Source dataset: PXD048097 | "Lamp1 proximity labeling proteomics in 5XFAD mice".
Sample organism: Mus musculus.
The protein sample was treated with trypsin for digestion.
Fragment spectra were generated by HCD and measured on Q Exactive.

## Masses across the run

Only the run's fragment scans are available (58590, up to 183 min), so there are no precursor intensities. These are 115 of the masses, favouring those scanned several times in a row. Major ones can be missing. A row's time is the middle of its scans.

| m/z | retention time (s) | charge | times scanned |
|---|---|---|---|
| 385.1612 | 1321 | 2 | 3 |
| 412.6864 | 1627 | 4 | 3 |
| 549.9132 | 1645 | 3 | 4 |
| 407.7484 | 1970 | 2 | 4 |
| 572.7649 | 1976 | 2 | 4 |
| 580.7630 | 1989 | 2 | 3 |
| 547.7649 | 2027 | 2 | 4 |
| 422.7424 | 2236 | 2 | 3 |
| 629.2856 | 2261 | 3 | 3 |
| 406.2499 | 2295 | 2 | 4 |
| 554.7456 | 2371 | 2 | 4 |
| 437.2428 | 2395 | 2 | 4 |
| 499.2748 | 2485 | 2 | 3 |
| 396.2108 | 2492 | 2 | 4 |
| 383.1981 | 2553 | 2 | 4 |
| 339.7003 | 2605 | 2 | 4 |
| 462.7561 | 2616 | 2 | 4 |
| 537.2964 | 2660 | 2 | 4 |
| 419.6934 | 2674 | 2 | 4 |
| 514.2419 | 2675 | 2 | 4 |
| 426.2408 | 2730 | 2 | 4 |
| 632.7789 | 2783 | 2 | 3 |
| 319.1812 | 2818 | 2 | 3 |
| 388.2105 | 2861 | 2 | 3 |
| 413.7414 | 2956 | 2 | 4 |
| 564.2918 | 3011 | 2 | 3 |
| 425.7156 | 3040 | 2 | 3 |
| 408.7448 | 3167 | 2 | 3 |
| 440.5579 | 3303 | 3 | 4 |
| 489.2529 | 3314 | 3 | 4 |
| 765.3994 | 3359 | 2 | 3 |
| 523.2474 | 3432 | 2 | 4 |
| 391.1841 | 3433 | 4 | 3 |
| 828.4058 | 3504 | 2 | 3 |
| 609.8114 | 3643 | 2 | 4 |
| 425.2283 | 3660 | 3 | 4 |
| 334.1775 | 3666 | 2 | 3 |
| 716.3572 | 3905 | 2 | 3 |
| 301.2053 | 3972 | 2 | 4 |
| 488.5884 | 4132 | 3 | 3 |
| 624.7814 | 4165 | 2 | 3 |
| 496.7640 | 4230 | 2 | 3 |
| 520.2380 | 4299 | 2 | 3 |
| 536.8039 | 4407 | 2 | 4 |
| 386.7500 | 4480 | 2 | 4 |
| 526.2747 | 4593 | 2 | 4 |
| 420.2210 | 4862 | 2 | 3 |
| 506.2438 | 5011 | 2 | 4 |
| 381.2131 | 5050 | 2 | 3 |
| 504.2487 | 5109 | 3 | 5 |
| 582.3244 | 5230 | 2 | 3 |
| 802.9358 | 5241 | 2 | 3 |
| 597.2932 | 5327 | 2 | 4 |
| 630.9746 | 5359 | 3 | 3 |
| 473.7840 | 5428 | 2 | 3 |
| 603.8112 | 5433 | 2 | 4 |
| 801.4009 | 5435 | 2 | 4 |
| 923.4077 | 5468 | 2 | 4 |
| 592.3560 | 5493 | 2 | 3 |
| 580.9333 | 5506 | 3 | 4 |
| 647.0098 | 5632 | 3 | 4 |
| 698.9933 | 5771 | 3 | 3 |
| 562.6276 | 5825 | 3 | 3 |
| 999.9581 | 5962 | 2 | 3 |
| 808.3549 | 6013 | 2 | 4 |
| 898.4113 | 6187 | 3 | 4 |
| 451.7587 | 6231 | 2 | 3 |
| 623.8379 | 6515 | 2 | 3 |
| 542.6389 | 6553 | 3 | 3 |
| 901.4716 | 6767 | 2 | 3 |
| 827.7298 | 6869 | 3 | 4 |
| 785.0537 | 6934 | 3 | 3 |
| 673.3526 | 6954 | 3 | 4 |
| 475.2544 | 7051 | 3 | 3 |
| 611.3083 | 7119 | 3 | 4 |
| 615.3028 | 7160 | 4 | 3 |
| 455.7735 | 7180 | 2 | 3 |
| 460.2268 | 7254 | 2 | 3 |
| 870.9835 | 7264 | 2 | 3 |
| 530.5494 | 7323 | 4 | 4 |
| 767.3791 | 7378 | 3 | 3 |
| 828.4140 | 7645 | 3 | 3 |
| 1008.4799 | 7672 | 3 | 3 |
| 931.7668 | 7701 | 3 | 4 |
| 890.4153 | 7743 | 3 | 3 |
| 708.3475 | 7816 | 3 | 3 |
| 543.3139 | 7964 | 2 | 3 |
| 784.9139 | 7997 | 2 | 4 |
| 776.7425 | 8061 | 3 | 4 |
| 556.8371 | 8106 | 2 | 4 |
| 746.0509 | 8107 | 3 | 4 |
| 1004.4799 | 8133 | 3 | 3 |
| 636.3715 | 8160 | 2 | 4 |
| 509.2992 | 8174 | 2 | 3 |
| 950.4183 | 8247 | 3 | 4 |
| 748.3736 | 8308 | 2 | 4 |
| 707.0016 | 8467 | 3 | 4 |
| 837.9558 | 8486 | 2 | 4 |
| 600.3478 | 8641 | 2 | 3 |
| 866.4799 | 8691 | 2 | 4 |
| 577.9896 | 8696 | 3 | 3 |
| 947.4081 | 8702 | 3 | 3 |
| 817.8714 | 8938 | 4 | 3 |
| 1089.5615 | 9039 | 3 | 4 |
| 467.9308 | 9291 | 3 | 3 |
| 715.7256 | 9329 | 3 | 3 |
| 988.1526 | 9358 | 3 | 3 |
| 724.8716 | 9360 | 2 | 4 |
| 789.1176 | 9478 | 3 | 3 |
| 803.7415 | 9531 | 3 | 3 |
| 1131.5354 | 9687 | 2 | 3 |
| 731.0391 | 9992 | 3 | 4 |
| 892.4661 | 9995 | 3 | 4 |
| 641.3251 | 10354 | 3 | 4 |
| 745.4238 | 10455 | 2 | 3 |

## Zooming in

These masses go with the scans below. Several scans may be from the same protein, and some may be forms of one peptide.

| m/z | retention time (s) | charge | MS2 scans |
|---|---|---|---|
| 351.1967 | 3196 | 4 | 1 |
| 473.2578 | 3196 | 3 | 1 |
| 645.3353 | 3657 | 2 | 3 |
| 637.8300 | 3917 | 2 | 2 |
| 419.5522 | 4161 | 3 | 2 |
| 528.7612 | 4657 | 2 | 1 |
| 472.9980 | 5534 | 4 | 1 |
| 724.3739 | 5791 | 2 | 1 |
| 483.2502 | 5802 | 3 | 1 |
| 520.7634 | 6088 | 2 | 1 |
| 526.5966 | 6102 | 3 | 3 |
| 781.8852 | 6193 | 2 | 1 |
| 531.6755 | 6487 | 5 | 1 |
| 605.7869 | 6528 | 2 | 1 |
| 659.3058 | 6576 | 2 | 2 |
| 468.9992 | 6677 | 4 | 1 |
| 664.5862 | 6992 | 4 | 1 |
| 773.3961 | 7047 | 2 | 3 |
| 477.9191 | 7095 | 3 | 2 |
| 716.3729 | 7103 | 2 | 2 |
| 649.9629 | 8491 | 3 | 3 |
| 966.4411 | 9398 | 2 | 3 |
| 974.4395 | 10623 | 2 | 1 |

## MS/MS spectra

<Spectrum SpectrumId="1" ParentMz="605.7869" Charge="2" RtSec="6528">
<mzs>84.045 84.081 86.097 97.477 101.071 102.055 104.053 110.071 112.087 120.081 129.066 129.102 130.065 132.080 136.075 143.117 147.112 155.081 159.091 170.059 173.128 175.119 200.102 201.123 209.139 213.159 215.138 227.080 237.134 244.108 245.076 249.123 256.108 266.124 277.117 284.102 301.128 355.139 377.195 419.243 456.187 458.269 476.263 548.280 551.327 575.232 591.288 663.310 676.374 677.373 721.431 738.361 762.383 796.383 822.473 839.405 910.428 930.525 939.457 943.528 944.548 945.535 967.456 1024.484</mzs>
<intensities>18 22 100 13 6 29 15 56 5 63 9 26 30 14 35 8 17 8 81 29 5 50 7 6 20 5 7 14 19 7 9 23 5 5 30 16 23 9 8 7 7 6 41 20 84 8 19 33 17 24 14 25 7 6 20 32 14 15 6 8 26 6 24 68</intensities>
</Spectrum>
What each peak is:
175.119 y1
377.195 y3
476.263 y4
591.288 y5
738.361 y6
839.405 y7
910.428 y8
967.456 y9
1024.484 y10
244.108 b2
301.128 b3
104.053 immonium M
112.087 immonium R-NH3
120.081 immonium F
159.091 immonium W
Best candidate: WGGATFDVAMR
Confidence: 99%
From: Pyruvate carboxylase, mitochondrial (Pc, Q05920)

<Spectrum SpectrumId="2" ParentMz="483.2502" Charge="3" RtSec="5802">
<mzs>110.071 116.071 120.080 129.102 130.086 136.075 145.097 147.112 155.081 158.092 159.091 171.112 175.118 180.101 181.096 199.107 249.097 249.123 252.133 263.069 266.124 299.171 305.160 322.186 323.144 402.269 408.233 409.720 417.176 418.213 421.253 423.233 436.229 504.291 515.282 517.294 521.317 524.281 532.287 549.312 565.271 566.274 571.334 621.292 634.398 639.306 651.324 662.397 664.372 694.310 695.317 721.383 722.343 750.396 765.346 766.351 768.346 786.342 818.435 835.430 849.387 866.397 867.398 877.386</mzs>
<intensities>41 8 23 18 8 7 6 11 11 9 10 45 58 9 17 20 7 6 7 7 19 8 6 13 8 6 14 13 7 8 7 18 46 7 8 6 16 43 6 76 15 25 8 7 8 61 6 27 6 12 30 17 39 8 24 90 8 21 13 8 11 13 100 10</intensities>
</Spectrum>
What each peak is:
175.118 y1
322.186 y2
423.233 y3
524.281 y4
639.306 y5
786.342 y6
266.124 b2
323.144 b3
436.229 b4
549.312 b5
662.397 b6
158.092 y1-NH3
305.160 y2-NH3
621.292 y5-H2O
722.343 y6-CH4SO
835.430 y7-CH4SO
249.097 b2-NH3
532.287 b5-NH3
408.233 a4
521.317 a5
634.398 a6
171.112 int GL
249.123 int TF
263.069 int M(ox)D
299.171 int QGL
110.071 immonium H
120.080 immonium F
Best candidate: HQGLLLM(ox)DTTFR
Confidence: 99%
From: Pyruvate carboxylase, mitochondrial (Pc, Q05920)

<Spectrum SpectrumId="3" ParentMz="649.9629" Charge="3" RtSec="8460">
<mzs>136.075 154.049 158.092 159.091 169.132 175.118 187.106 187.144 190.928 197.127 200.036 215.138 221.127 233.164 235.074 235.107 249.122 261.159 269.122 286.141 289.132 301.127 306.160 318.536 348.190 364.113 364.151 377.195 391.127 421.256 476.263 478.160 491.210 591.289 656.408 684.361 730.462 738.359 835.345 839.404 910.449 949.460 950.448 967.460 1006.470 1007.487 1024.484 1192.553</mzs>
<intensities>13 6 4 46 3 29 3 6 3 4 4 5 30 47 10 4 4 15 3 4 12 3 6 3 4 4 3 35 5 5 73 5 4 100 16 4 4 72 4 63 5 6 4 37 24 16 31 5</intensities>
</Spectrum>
Against scan 1, this peptide measures about 737.31 Da heavier. Shared peaks include scan 1's y3, y4, y5, y6, y7, y8, y9 and y10.
What each peak is:
175.118 y1
306.160 y2
377.195 y3
476.263 y4
591.289 y5
738.359 y6
839.404 y7
910.449 y8
967.460 y9
1024.484 y10
261.159 b2
348.190 b3
158.092 y1-NH3
289.132 y2-NH3
949.460 y9-H2O
1006.470 y10-H2O
1192.553 y11-H2O
233.164 a2
221.127 int TF-CO
235.074 int SM(ox)
235.107 int FS
249.122 int TF
286.141 int DVA
301.127 int NW
364.113 int SM(ox)E
364.151 int TFD
391.127 int M(ox)EN
478.160 int SM(ox)EN
159.091 immonium W
Best candidate: LFSM(ox)ENWGGATFDVAMR
Confidence: 99%
From: Pyruvate carboxylase, mitochondrial (Pc, Q05920)

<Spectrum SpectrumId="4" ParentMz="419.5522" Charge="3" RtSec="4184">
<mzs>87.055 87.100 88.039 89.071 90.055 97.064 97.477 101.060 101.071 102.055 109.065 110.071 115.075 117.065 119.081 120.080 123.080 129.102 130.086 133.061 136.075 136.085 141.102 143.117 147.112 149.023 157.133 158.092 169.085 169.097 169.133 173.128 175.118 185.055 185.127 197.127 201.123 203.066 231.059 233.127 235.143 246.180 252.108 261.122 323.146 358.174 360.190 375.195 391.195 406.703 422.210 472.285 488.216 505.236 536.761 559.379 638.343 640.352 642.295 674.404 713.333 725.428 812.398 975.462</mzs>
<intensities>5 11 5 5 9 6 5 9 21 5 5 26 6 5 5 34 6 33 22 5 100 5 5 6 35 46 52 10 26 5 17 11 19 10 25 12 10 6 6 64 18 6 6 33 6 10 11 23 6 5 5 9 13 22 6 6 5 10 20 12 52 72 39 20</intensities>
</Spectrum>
What each peak is:
147.112 y1
391.195 y3
505.236 y4
642.295 y5
713.333 y6
812.398 y7
406.703 y7++
975.462 y8
536.761 y9++
358.174 y9+++
185.127 b2
129.102 y1-H2O
130.086 y1-NH3
488.216 y4-NH3
157.133 a2
141.102 int AP-CO
169.097 int AP
233.127 int PY-CO
252.108 int HN
261.122 int PY
323.146 int AHN
360.190 int PYV
422.210 int VAHN
87.055 immonium N
110.071 immonium H
120.080 immonium F
136.075 immonium Y
Best candidate: IAPYVAHNFN(-nh3)K
Confidence: 55%
Runners-up: IAPYVAHN(-nh3)FNK - 15%
Localization is not certain.
From: Pyruvate carboxylase, mitochondrial (Pc, Q05920), if the peptide is right

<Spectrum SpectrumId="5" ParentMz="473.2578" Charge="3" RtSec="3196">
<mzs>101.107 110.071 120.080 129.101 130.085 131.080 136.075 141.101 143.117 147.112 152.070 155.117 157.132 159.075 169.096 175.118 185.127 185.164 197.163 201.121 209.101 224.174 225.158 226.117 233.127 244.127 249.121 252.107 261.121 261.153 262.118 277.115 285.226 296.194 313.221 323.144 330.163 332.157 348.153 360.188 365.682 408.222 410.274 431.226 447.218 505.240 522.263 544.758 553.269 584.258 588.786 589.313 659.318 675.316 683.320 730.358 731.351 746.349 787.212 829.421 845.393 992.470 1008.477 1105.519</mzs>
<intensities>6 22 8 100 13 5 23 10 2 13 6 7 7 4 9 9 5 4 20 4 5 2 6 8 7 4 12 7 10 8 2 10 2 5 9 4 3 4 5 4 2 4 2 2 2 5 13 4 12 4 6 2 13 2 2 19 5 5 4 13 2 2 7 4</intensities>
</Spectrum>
What each peak is: no ion series assigned
Best candidate: unknown

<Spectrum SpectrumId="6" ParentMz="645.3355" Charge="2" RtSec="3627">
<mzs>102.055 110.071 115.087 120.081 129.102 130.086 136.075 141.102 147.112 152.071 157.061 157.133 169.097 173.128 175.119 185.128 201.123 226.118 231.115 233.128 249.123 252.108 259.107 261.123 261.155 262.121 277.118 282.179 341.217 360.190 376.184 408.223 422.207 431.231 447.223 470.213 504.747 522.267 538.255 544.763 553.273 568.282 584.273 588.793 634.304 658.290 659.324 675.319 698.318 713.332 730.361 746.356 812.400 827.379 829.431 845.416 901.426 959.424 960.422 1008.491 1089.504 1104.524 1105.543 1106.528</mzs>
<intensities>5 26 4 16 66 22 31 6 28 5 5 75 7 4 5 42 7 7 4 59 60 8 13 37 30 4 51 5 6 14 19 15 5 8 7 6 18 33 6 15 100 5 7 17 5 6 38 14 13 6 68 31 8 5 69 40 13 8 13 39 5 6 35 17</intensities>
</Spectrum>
What each peak is:
147.112 y1
261.155 y2
408.223 y3
522.267 y4
675.319 y5
746.356 y6
845.416 y7
1008.491 y8
504.747 y8++
1105.543 y9
553.273 y9++
588.793 y10++
185.128 b2
282.179 b3
129.102 y1-H2O
130.086 y1-NH3
658.290 y5-NH3
544.763 y9-NH3++
157.133 a2
141.102 int AP-CO
169.097 int AP
233.128 int PY-CO
261.123 int PY
360.190 int PYV
431.231 int APYV
110.071 immonium H
120.081 immonium F
136.075 immonium Y
Best candidate: IAPYVAH(ox)NFNK
Confidence: 60%
From: Pyruvate carboxylase, mitochondrial (Pc, Q05920), if the peptide is right

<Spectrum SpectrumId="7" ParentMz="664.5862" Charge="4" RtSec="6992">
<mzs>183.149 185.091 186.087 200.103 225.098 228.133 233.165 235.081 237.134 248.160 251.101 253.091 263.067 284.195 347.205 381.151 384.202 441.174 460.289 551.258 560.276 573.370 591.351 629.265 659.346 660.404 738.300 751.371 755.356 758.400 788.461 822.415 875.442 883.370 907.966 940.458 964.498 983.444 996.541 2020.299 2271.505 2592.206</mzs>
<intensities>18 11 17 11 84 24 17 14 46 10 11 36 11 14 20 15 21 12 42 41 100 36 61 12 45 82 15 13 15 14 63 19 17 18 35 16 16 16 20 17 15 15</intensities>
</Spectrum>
What each peak is:
347.205 y3
460.289 y4
573.370 y5
660.404 y6
788.461 y7
996.541 y9
758.400 y13++
253.091 b2
381.151 b3
551.258 b5
235.081 b2-H2O
225.098 a2
186.087 int QG
263.067 int M(ox)D
284.195 int GLL
Best candidate: N(deam)HQGLLLM(ox)DTTFRDAHQSLLATR
Confidence: 85%
From: Pyruvate carboxylase, mitochondrial (Pc, Q05920)

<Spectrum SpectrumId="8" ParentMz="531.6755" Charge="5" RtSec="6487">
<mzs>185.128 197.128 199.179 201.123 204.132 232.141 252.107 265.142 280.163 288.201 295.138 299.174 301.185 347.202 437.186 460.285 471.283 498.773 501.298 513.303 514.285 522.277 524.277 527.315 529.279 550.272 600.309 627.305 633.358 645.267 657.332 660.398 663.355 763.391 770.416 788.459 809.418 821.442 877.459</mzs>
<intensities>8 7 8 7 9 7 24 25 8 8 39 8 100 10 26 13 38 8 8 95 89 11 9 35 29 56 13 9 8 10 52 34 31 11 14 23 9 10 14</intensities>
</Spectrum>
Against scan 7, the neutral mass is about 0.97 Da lighter. Recurring here: scan 7's y3, y4, y6 and y7. Moved by the same mass: scan 7's b5 to 550.272.
What each peak is:
347.202 y3
460.285 y4
660.398 y6
788.459 y7
498.773 y9++
252.107 b2
437.186 b4
550.272 b5
663.355 b6
522.277 a5
Best candidate: NHQGLLLM(ox)DTTFRDAHQSLLATR
Confidence: 90%
From: Pyruvate carboxylase, mitochondrial (Pc, Q05920)

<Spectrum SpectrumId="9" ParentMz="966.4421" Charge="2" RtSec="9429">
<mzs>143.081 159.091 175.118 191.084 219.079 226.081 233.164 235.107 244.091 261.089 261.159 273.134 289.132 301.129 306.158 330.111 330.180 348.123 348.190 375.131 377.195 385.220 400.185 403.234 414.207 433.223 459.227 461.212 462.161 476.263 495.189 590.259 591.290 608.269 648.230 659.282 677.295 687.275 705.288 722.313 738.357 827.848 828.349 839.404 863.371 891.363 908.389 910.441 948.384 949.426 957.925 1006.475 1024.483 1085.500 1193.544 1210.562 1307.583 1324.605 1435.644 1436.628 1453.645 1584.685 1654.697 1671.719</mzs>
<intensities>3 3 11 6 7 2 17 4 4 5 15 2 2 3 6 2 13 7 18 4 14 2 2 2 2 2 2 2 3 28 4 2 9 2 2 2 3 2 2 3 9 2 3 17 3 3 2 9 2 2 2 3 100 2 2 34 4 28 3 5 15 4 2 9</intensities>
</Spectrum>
Against scan 3, this peptide measures about 16.00 Da lighter. The peaks in common include that scan's y2, y3, y4, y5, y6, y7, y8 and y10.
What each peak is:
175.118 y1
306.158 y2
377.195 y3
476.263 y4
591.290 y5
738.357 y6
839.404 y7
910.441 y8
1024.483 y10
1210.562 y11
1324.605 y12
1453.645 y13
1584.685 y14
1671.719 y15
261.159 b2
348.190 b3
608.269 b5
722.313 b6
908.389 b7
289.132 y2-NH3
1006.475 y10-H2O
1193.544 y11-NH3
1307.583 y12-NH3
1435.644 y13-H2O
1436.628 y13-NH3
1654.697 y15-NH3
827.848 y15-NH3++
330.180 b3-H2O
590.259 b5-H2O
705.288 b6-NH3
891.363 b7-NH3
948.384 b8-NH3
233.164 a2
957.925 p-NH3++
191.084 int SM-CO
219.079 int SM
226.081 int EN-H2O
235.107 int FS
244.091 int EN
261.089 int ME
273.134 int NW-CO
301.129 int NW
330.111 int SME-H2O
348.123 int SME
375.131 int MEN
462.161 int SMEN
495.189 int FSME
159.091 immonium W
828.349 y15-NH3++ isotope
Best candidate: LFSMENWGGATFDVAMR
Confidence: 99%
From: Pyruvate carboxylase, mitochondrial (Pc, Q05920)

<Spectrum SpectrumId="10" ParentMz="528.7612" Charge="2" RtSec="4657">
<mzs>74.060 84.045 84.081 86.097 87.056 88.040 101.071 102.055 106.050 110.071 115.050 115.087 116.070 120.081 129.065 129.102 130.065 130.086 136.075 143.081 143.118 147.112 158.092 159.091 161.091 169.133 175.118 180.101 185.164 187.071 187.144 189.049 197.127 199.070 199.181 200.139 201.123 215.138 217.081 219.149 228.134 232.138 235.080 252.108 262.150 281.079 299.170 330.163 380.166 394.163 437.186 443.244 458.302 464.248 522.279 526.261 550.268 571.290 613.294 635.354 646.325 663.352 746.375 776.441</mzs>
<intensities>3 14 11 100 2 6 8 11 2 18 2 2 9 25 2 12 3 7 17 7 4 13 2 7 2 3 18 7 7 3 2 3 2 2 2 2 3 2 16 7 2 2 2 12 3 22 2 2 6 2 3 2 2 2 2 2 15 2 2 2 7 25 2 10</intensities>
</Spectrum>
Compared with scan 8, the neutral mass is about 1597.83 Da lighter. The peaks in common include scan 8's b2, b4, b5 and b6.
What each peak is:
281.079 y2
394.163 y3
252.108 b2
380.166 b3
437.186 b4
550.268 b5
663.352 b6
776.441 b7
217.081 y2-CH4SO
330.163 y3-CH4SO
235.080 b2-NH3
646.325 b6-NH3
87.056 a1
522.279 a5
299.170 int QGL
84.045 immonium Q-NH3
86.097 immonium L/I
88.040 immonium D
101.071 immonium Q
110.071 immonium H
Best candidate: NHQGLLLM(ox)D
Confidence: 99%
From: Pyruvate carboxylase, mitochondrial (Pc, Q05920)

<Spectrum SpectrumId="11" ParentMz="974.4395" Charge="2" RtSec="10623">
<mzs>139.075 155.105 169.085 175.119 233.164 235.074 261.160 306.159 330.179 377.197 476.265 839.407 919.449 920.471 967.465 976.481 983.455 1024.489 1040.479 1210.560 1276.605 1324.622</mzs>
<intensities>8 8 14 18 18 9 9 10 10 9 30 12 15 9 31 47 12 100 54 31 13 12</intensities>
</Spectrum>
The same neutral mass as scan 3, in a different charge state, but 36 min later. Shared peaks include that scan's b2, y1, y2, y3, y4, y7, y9 and y10.
What each peak is:
175.119 y1
306.159 y2
377.197 y3
476.265 y4
839.407 y7
967.465 y9
1024.489 y10
1210.560 y11
1324.622 y12
261.160 b2
330.179 b3-H2O
233.164 a2
235.074 int SM(ox)
Best candidate: LFSM(ox)ENWGGATFDVAMR
Confidence: 99%
From: Pyruvate carboxylase, mitochondrial (Pc, Q05920)

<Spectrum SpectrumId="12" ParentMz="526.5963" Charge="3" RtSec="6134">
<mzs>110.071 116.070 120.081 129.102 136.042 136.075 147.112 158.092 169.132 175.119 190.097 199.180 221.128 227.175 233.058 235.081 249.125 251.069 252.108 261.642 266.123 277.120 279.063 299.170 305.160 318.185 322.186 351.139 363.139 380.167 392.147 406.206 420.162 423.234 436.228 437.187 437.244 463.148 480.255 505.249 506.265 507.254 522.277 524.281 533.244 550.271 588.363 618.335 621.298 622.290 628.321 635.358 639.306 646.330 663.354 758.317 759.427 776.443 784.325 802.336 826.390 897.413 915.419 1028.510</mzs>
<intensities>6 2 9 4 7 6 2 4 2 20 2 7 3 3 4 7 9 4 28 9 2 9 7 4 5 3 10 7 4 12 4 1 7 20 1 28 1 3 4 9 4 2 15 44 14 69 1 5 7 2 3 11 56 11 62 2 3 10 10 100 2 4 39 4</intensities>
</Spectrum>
Relative to scan 2, the neutral mass is about 130.04 Da heavier. Recurring here: that scan's y1, y2, y3, y4 and y5.
What each peak is:
175.119 y1
322.186 y2
423.234 y3
524.281 y4
639.306 y5
802.336 y6
915.419 y7
1028.510 y8
252.108 b2
380.167 b3
437.187 b4
550.271 b5
663.354 b6
776.443 b7
158.092 y1-NH3
305.160 y2-NH3
406.206 y3-NH3
506.265 y4-H2O
507.254 y4-NH3
621.298 y5-H2O
784.325 y6-H2O
897.413 y7-H2O
235.081 b2-NH3
363.139 b3-NH3
420.162 b4-NH3
533.244 b5-NH3
646.330 b6-NH3
522.277 a5
635.358 a6
199.180 int LL-CO
227.175 int LL
249.125 int LM(diox)-CO
251.069 int M(diox)D-CO
266.123 int HQ
277.120 int LM(diox)
279.063 int M(diox)D
299.170 int QGL
392.147 int LM(diox)D
436.228 int HQGL
110.071 immonium H
120.081 immonium F
Best candidate: NHQGLLLM(diox)DTTFR
Confidence: 90%
From: Pyruvate carboxylase, mitochondrial (Pc, Q05920)

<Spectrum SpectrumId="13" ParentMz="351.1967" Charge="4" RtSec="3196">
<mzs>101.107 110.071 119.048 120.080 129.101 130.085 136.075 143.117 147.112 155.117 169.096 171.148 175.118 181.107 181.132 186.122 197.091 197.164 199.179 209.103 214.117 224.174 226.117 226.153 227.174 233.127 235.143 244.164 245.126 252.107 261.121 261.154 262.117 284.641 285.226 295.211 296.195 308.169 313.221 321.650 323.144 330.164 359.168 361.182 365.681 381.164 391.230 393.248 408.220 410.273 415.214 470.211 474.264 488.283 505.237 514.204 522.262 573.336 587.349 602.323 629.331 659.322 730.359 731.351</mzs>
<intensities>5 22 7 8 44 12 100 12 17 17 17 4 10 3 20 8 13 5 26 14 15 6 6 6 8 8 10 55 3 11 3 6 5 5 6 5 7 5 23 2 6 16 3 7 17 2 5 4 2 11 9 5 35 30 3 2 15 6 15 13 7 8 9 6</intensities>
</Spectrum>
What each peak is:
147.112 y1
261.154 y2
408.220 y3
522.262 y4
659.322 y5
330.164 y5++
730.359 y6
365.681 y6++
415.214 y7++
313.221 b3
410.273 b4
573.336 b5
129.101 y1-H2O
130.085 y1-NH3
505.237 y4-NH3
321.650 y5-NH3++
224.174 b2-H2O
295.211 b3-H2O
296.195 b3-NH3
393.248 b4-NH3
101.107 a1
285.226 a3
169.096 int AP
181.107 int AH-CO
209.103 int AH
233.127 int PY-CO
252.107 int HN
261.121 int PY
262.117 int NF
308.169 int VAH
323.144 int AHN
470.211 int AHNF
110.071 immonium H
120.080 immonium F
136.075 immonium Y
Best candidate: KIAPYVAHNFNK
Confidence: 99%
From: Pyruvate carboxylase, mitochondrial (Pc, Q05920)

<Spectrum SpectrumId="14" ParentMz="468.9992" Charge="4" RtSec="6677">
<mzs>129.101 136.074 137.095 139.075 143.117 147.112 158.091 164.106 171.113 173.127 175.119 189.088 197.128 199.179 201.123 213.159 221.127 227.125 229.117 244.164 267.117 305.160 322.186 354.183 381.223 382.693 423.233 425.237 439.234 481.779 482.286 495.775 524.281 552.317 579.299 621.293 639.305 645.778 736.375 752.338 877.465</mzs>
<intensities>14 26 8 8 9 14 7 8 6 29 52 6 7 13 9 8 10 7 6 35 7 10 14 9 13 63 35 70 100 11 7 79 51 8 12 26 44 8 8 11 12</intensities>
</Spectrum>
Against scan 12, the neutral mass is about 295.20 Da heavier. Shared peaks include that scan's y1, y2, y3, y4 and y5.
What each peak is:
175.119 y1
322.186 y2
423.233 y3
524.281 y4
639.305 y5
171.113 b2
579.299 b5
354.183 b6++
382.693 b7++
877.465 b8
439.234 b8++
495.775 b9++
552.317 b10++
158.091 y1-NH3
305.160 y2-NH3
621.293 y5-H2O
752.338 y6-H2O
143.117 a2
Best candidate: AVRN(deam)HQGLLLMDTTFR
Confidence: 90%
From: Pyruvate carboxylase, mitochondrial (Pc, Q05920)

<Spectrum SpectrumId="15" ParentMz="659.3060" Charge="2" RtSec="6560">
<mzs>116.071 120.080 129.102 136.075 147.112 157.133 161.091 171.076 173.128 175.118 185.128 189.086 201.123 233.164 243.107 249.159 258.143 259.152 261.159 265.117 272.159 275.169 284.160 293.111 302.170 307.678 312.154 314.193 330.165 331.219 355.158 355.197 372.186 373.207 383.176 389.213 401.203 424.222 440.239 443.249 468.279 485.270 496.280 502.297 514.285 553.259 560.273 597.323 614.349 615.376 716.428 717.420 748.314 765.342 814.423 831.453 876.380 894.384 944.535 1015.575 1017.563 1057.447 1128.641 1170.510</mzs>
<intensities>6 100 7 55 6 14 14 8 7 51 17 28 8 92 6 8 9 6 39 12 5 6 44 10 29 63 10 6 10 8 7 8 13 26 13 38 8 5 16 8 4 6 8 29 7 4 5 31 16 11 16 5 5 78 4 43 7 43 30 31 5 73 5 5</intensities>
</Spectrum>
What each peak is:
175.118 y1
331.219 y2
614.349 y4
307.678 y4++
765.342 y5
383.176 y5++
894.384 y6
1057.447 y7
261.159 b2
424.222 b3
553.259 b4
314.193 y2-NH3
597.323 y4-NH3
748.314 y5-NH3
876.380 y6-H2O
233.164 a2
265.117 int YE-CO
293.111 int YE
440.239 int PWR
120.080 immonium F
136.075 immonium Y
Best candidate: FLYEC(triox)PWRR
Confidence: 90%
From: Pyruvate carboxylase, mitochondrial (Pc, Q05920)

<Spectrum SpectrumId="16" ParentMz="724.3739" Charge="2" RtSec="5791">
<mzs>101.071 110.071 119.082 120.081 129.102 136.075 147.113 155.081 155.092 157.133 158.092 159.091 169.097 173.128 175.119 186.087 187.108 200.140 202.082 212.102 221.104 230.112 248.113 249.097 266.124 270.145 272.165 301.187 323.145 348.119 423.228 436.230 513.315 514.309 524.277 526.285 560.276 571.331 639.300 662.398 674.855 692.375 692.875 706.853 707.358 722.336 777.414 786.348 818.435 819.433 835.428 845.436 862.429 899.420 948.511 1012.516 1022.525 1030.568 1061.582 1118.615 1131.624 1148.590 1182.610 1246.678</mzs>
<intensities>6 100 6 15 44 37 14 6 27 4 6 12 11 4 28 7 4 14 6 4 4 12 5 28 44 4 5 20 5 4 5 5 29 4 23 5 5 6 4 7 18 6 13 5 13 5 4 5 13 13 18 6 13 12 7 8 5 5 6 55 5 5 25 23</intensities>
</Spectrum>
Same neutral mass as scan 2, at another charge and at about the same time. The peaks in common include scan 2's b3, b4, b6, y1, y3, y4, y5 and y6.
What each peak is:
175.119 y1
423.228 y3
524.277 y4
639.300 y5
786.348 y6
899.420 y7
1012.516 y8
1182.610 y10
266.124 b2
323.145 b3
436.230 b4
662.398 b6
158.092 y1-NH3
835.428 y7-CH4SO
948.511 y8-CH4SO
1118.615 y10-CH4SO
1246.678 y11-CH4SO
248.113 b2-H2O
249.097 b2-NH3
692.375 p-CH4SO++
101.071 immonium Q
110.071 immonium H
120.081 immonium F
Best candidate: HQGLLLM(ox)DTTFR
Confidence: 99%
From: Pyruvate carboxylase, mitochondrial (Pc, Q05920)

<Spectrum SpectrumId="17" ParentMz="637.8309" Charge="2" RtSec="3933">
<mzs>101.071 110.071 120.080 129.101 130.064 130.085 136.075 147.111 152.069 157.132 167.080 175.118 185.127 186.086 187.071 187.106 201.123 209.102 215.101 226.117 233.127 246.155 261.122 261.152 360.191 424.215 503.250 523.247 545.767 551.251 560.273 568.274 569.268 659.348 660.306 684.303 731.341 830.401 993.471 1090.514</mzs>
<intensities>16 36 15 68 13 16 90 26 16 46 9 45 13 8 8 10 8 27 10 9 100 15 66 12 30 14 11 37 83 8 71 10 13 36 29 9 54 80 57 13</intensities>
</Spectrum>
What each peak is:
147.111 y1
261.152 y2
523.247 y4
660.306 y5
731.341 y6
830.401 y7
993.471 y8
1090.514 y9
545.767 y9++
185.127 b2
129.101 y1-H2O
130.085 y1-NH3
157.132 a2
209.102 int AH
233.127 int PY-CO
261.122 int PY
360.191 int PYV
110.071 immonium H
120.080 immonium F
136.075 immonium Y
Best candidate: IAPYVAHN(deam)FNK
Confidence: 75%
Runners-up: IAPYVAHNFN(deam)K - 20%
Localization is not certain.
From: Pyruvate carboxylase, mitochondrial (Pc, Q05920)

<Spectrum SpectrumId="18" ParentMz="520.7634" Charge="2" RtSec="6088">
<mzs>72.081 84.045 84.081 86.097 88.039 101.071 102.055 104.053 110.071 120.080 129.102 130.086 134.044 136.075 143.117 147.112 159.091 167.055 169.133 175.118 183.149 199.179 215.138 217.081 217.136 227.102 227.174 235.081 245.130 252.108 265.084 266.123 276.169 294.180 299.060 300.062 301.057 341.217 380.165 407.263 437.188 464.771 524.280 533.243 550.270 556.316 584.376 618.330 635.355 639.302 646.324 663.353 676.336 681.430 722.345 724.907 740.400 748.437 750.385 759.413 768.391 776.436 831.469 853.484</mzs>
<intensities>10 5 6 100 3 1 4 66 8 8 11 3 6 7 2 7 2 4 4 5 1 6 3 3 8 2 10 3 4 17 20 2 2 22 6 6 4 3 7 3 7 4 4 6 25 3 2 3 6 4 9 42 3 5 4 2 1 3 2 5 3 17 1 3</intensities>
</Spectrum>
Relative to scan 10, this peptide measures about 16.00 Da lighter. The peaks in common include scan 10's b2, b3, b4, b5, b6 and b7. Moved by the same mass: scan 10's y2 to 265.084.
What each peak is:
134.044 y1
265.084 y2
252.108 b2
380.165 b3
437.188 b4
550.270 b5
663.353 b6
776.436 b7
235.081 b2-NH3
533.243 b5-NH3
646.324 b6-NH3
759.413 b7-NH3
635.355 a6
748.437 a7
199.179 int LL-CO
217.136 int LM-CO
227.174 int LL
245.130 int LM
266.123 int HQ
84.045 immonium Q-NH3
86.097 immonium L/I
88.039 immonium D
101.071 immonium Q
104.053 immonium M
110.071 immonium H
Best candidate: NHQGLLLMD
Confidence: 99%
From: Pyruvate carboxylase, mitochondrial (Pc, Q05920)

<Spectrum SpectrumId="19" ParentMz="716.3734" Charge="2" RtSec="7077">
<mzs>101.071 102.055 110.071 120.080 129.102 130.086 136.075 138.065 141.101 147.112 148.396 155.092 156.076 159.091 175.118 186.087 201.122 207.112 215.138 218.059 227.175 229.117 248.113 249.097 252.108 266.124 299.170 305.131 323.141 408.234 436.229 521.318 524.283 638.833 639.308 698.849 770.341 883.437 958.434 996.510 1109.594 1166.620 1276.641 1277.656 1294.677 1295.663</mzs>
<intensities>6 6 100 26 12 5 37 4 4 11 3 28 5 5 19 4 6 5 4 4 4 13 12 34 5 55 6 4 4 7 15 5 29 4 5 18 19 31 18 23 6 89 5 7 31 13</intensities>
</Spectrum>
Against scan 2, the neutral mass is about 16.00 Da lighter. Recurring here: that scan's b2, b3, b4, y1, y4 and y5. Shifted by that mass: that scan's y6 to 770.341.
What each peak is:
175.118 y1
524.283 y4
639.308 y5
770.341 y6
883.437 y7
996.510 y8
1109.594 y9
1166.620 y10
1294.677 y11
266.124 b2
323.141 b3
436.229 b4
1277.656 y11-NH3
638.833 y11-H2O++
248.113 b2-H2O
249.097 b2-NH3
305.131 b3-H2O
408.234 a4
186.087 int QG
227.175 int LL
299.170 int QGL
101.071 immonium Q
110.071 immonium H
120.080 immonium F
Best candidate: HQGLLLMDTTFR
Confidence: 99%
From: Pyruvate carboxylase, mitochondrial (Pc, Q05920)

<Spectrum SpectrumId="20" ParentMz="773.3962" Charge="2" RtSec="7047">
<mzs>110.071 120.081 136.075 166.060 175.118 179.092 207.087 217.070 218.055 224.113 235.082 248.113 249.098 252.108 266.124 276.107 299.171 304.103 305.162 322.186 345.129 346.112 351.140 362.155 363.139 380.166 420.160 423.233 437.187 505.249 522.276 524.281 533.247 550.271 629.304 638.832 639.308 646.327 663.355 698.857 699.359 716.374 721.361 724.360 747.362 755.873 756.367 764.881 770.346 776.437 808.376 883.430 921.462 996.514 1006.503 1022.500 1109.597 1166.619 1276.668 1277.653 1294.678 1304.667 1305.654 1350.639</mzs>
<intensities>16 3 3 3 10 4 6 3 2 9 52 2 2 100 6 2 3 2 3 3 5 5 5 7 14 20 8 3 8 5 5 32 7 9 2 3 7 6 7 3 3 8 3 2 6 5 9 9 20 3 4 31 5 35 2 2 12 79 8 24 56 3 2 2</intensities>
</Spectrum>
Relative to scan 12, this peptide measures about 31.99 Da lighter. Shared peaks include scan 12's b5, b6, b7, y1, y2, y3, y4 and y5. Shifted by that mass: scan 12's y6 to 770.346, y7 to 883.430, y8 to 996.514.
What each peak is:
175.118 y1
322.186 y2
423.233 y3
524.281 y4
639.308 y5
770.346 y6
883.430 y7
996.514 y8
1109.597 y9
1166.619 y10
1294.678 y11
716.374 y12++
252.108 b2
380.166 b3
437.187 b4
550.271 b5
663.355 b6
776.437 b7
1022.500 b9
305.162 y2-NH3
1276.668 y11-H2O
1277.653 y11-NH3
638.832 y11-H2O++
235.082 b2-NH3
362.155 b3-H2O
363.139 b3-NH3
420.160 b4-NH3
533.247 b5-NH3
646.327 b6-NH3
224.113 a2
522.276 a5
764.881 p-NH3++
266.124 int HQ
299.171 int QGL
110.071 immonium H
120.081 immonium F
Best candidate: NHQGLLLMDTTFR
Confidence: 99%
From: Pyruvate carboxylase, mitochondrial (Pc, Q05920)

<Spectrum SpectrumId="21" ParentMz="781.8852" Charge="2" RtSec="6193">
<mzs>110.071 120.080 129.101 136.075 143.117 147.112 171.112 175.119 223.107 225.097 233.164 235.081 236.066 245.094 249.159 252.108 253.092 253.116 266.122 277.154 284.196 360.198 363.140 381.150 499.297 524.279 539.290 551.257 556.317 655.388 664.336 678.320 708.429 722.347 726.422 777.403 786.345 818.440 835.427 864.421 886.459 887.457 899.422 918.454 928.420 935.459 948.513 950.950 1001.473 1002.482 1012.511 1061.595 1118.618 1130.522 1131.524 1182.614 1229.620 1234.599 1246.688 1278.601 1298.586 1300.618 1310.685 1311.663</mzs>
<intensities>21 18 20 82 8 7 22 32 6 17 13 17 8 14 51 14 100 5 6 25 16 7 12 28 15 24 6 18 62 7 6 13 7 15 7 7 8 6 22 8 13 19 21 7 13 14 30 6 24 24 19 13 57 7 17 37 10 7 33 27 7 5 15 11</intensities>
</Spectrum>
Compared with scan 7, this peptide measures about 1092.56 Da lighter. The peaks in common include scan 7's b2, b3 and b5.
What each peak is:
175.119 y1
524.279 y4
786.345 y6
899.422 y7
1012.511 y8
1182.614 y10
1310.685 y11
253.092 b2
381.150 b3
551.257 b5
664.336 b6
722.347 y6-CH4SO
835.427 y7-CH4SO
948.513 y8-CH4SO
1061.595 y9-CH4SO
1118.618 y10-CH4SO
235.081 b2-H2O
236.066 b2-NH3
363.140 b3-H2O
225.097 a2
284.196 int GLL
110.071 immonium H
120.080 immonium F
Best candidate: N(deam)HQGLLLM(ox)DTTFR
Confidence: 98%
From: Pyruvate carboxylase, mitochondrial (Pc, Q05920)

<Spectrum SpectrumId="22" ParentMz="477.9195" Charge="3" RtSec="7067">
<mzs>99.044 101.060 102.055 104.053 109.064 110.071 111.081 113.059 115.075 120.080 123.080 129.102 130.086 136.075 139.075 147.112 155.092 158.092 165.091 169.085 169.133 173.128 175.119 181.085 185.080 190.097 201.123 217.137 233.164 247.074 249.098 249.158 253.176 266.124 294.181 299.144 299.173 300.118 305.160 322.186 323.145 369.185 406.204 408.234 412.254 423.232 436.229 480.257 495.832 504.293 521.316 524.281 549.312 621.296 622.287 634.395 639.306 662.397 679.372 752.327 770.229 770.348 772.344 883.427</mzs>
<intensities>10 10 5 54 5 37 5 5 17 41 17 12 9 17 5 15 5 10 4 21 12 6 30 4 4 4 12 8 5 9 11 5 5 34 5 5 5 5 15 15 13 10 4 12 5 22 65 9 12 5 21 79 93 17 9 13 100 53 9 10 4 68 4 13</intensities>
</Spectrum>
Same neutral mass as scan 19, at another charge and at about the same time. Recurring here: scan 19's b2, b3, b4, y1, y4, y5, y6 and y7.
What each peak is:
175.119 y1
322.186 y2
423.232 y3
524.281 y4
639.306 y5
770.348 y6
883.427 y7
266.124 b2
323.145 b3
436.229 b4
549.312 b5
662.397 b6
158.092 y1-NH3
305.160 y2-NH3
406.204 y3-NH3
621.296 y5-H2O
622.287 y5-NH3
249.098 b2-NH3
408.234 a4
521.316 a5
247.074 int MD
412.254 int QGLL
104.053 immonium M
110.071 immonium H
120.080 immonium F
Best candidate: HQGLLLMDTTFR
Confidence: 99%
From: Pyruvate carboxylase, mitochondrial (Pc, Q05920)

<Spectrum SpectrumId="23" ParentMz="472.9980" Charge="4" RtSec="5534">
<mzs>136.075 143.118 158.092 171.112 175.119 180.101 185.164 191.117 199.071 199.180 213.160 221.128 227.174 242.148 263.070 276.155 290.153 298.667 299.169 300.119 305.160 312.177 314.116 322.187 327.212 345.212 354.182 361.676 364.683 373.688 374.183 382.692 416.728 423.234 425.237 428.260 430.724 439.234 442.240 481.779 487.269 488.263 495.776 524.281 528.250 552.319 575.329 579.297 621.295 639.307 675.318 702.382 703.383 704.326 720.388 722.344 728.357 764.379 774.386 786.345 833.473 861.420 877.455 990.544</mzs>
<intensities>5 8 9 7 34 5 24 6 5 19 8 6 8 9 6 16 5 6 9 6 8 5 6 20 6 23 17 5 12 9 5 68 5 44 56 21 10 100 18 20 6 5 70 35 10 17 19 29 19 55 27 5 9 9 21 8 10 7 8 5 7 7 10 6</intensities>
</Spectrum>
Compared with scan 14, this peptide measures about 16.00 Da heavier. The peaks in common include that scan's b8++, b9++, b10++, y1, y2, y3, y4 and y5.
What each peak is:
175.119 y1
322.187 y2
423.234 y3
524.281 y4
639.307 y5
786.345 y6
171.112 b2
327.212 b3
442.240 b4
579.297 b5
290.153 b5++
354.182 b6++
764.379 b7
382.692 b7++
877.455 b8
439.234 b8++
990.544 b9
495.776 b9++
552.319 b10++
158.092 y1-NH3
305.160 y2-NH3
621.295 y5-H2O
722.344 y6-CH4SO
373.688 b7-H2O++
374.183 b7-NH3++
430.724 b8-NH3++
143.118 a2
199.180 int LL-CO
227.174 int LL
263.070 int M(ox)D
299.169 int QGL
Best candidate: AVRN(deam)HQGLLLM(ox)DTTFR
Confidence: 98%
From: Pyruvate carboxylase, mitochondrial (Pc, Q05920)

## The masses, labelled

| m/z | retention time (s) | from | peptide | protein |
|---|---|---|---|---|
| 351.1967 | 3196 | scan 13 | KIAPYVAHNFNK | Pc |
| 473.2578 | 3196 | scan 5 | not assigned | - |
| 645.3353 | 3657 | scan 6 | IAPYVAH(ox)NFNK (uncertain) | Pc, if the peptide is right |
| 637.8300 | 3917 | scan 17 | IAPYVAHN(deam)FNK (site uncertain) | Pc |
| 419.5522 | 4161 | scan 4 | IAPYVAHNFN(-nh3)K (uncertain) | Pc, if the peptide is right |
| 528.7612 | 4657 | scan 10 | NHQGLLLM(ox)D | Pc |
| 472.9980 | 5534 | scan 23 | AVRN(deam)HQGLLLM(ox)DTTFR | Pc |
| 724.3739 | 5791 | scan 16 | HQGLLLM(ox)DTTFR | Pc |
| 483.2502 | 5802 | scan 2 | HQGLLLM(ox)DTTFR | Pc |
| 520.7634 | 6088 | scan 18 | NHQGLLLMD | Pc |
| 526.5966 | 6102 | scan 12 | NHQGLLLM(diox)DTTFR | Pc |
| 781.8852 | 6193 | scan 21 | N(deam)HQGLLLM(ox)DTTFR | Pc |
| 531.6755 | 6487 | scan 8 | NHQGLLLM(ox)DTTFRDAHQSLLATR | Pc |
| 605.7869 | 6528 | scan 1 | WGGATFDVAMR | Pc |
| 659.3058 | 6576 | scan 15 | FLYEC(triox)PWRR | Pc |
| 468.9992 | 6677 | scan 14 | AVRN(deam)HQGLLLMDTTFR | Pc |
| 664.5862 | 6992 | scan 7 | N(deam)HQGLLLM(ox)DTTFRDAHQSLLATR | Pc |
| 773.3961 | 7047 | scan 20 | NHQGLLLMDTTFR | Pc |
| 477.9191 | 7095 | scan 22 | HQGLLLMDTTFR | Pc |
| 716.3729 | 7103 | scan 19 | HQGLLLMDTTFR | Pc |
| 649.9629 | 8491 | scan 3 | LFSM(ox)ENWGGATFDVAMR | Pc |
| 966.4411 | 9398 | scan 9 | LFSMENWGGATFDVAMR | Pc |
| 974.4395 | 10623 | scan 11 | LFSM(ox)ENWGGATFDVAMR | Pc |

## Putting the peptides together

- Scans 1, 2, 3, 7, 8, 9, 10, 11, 12, 13, 14, 15, 16, 17, 18, 19, 20, 21, 22 and 23: 10 peptides of Pyruvate carboxylase, mitochondrial (Pc, Q05920). These scans cover residues 556-581 and 589-626 of its 1178 residues. Scans 4 and 6 may belong here too.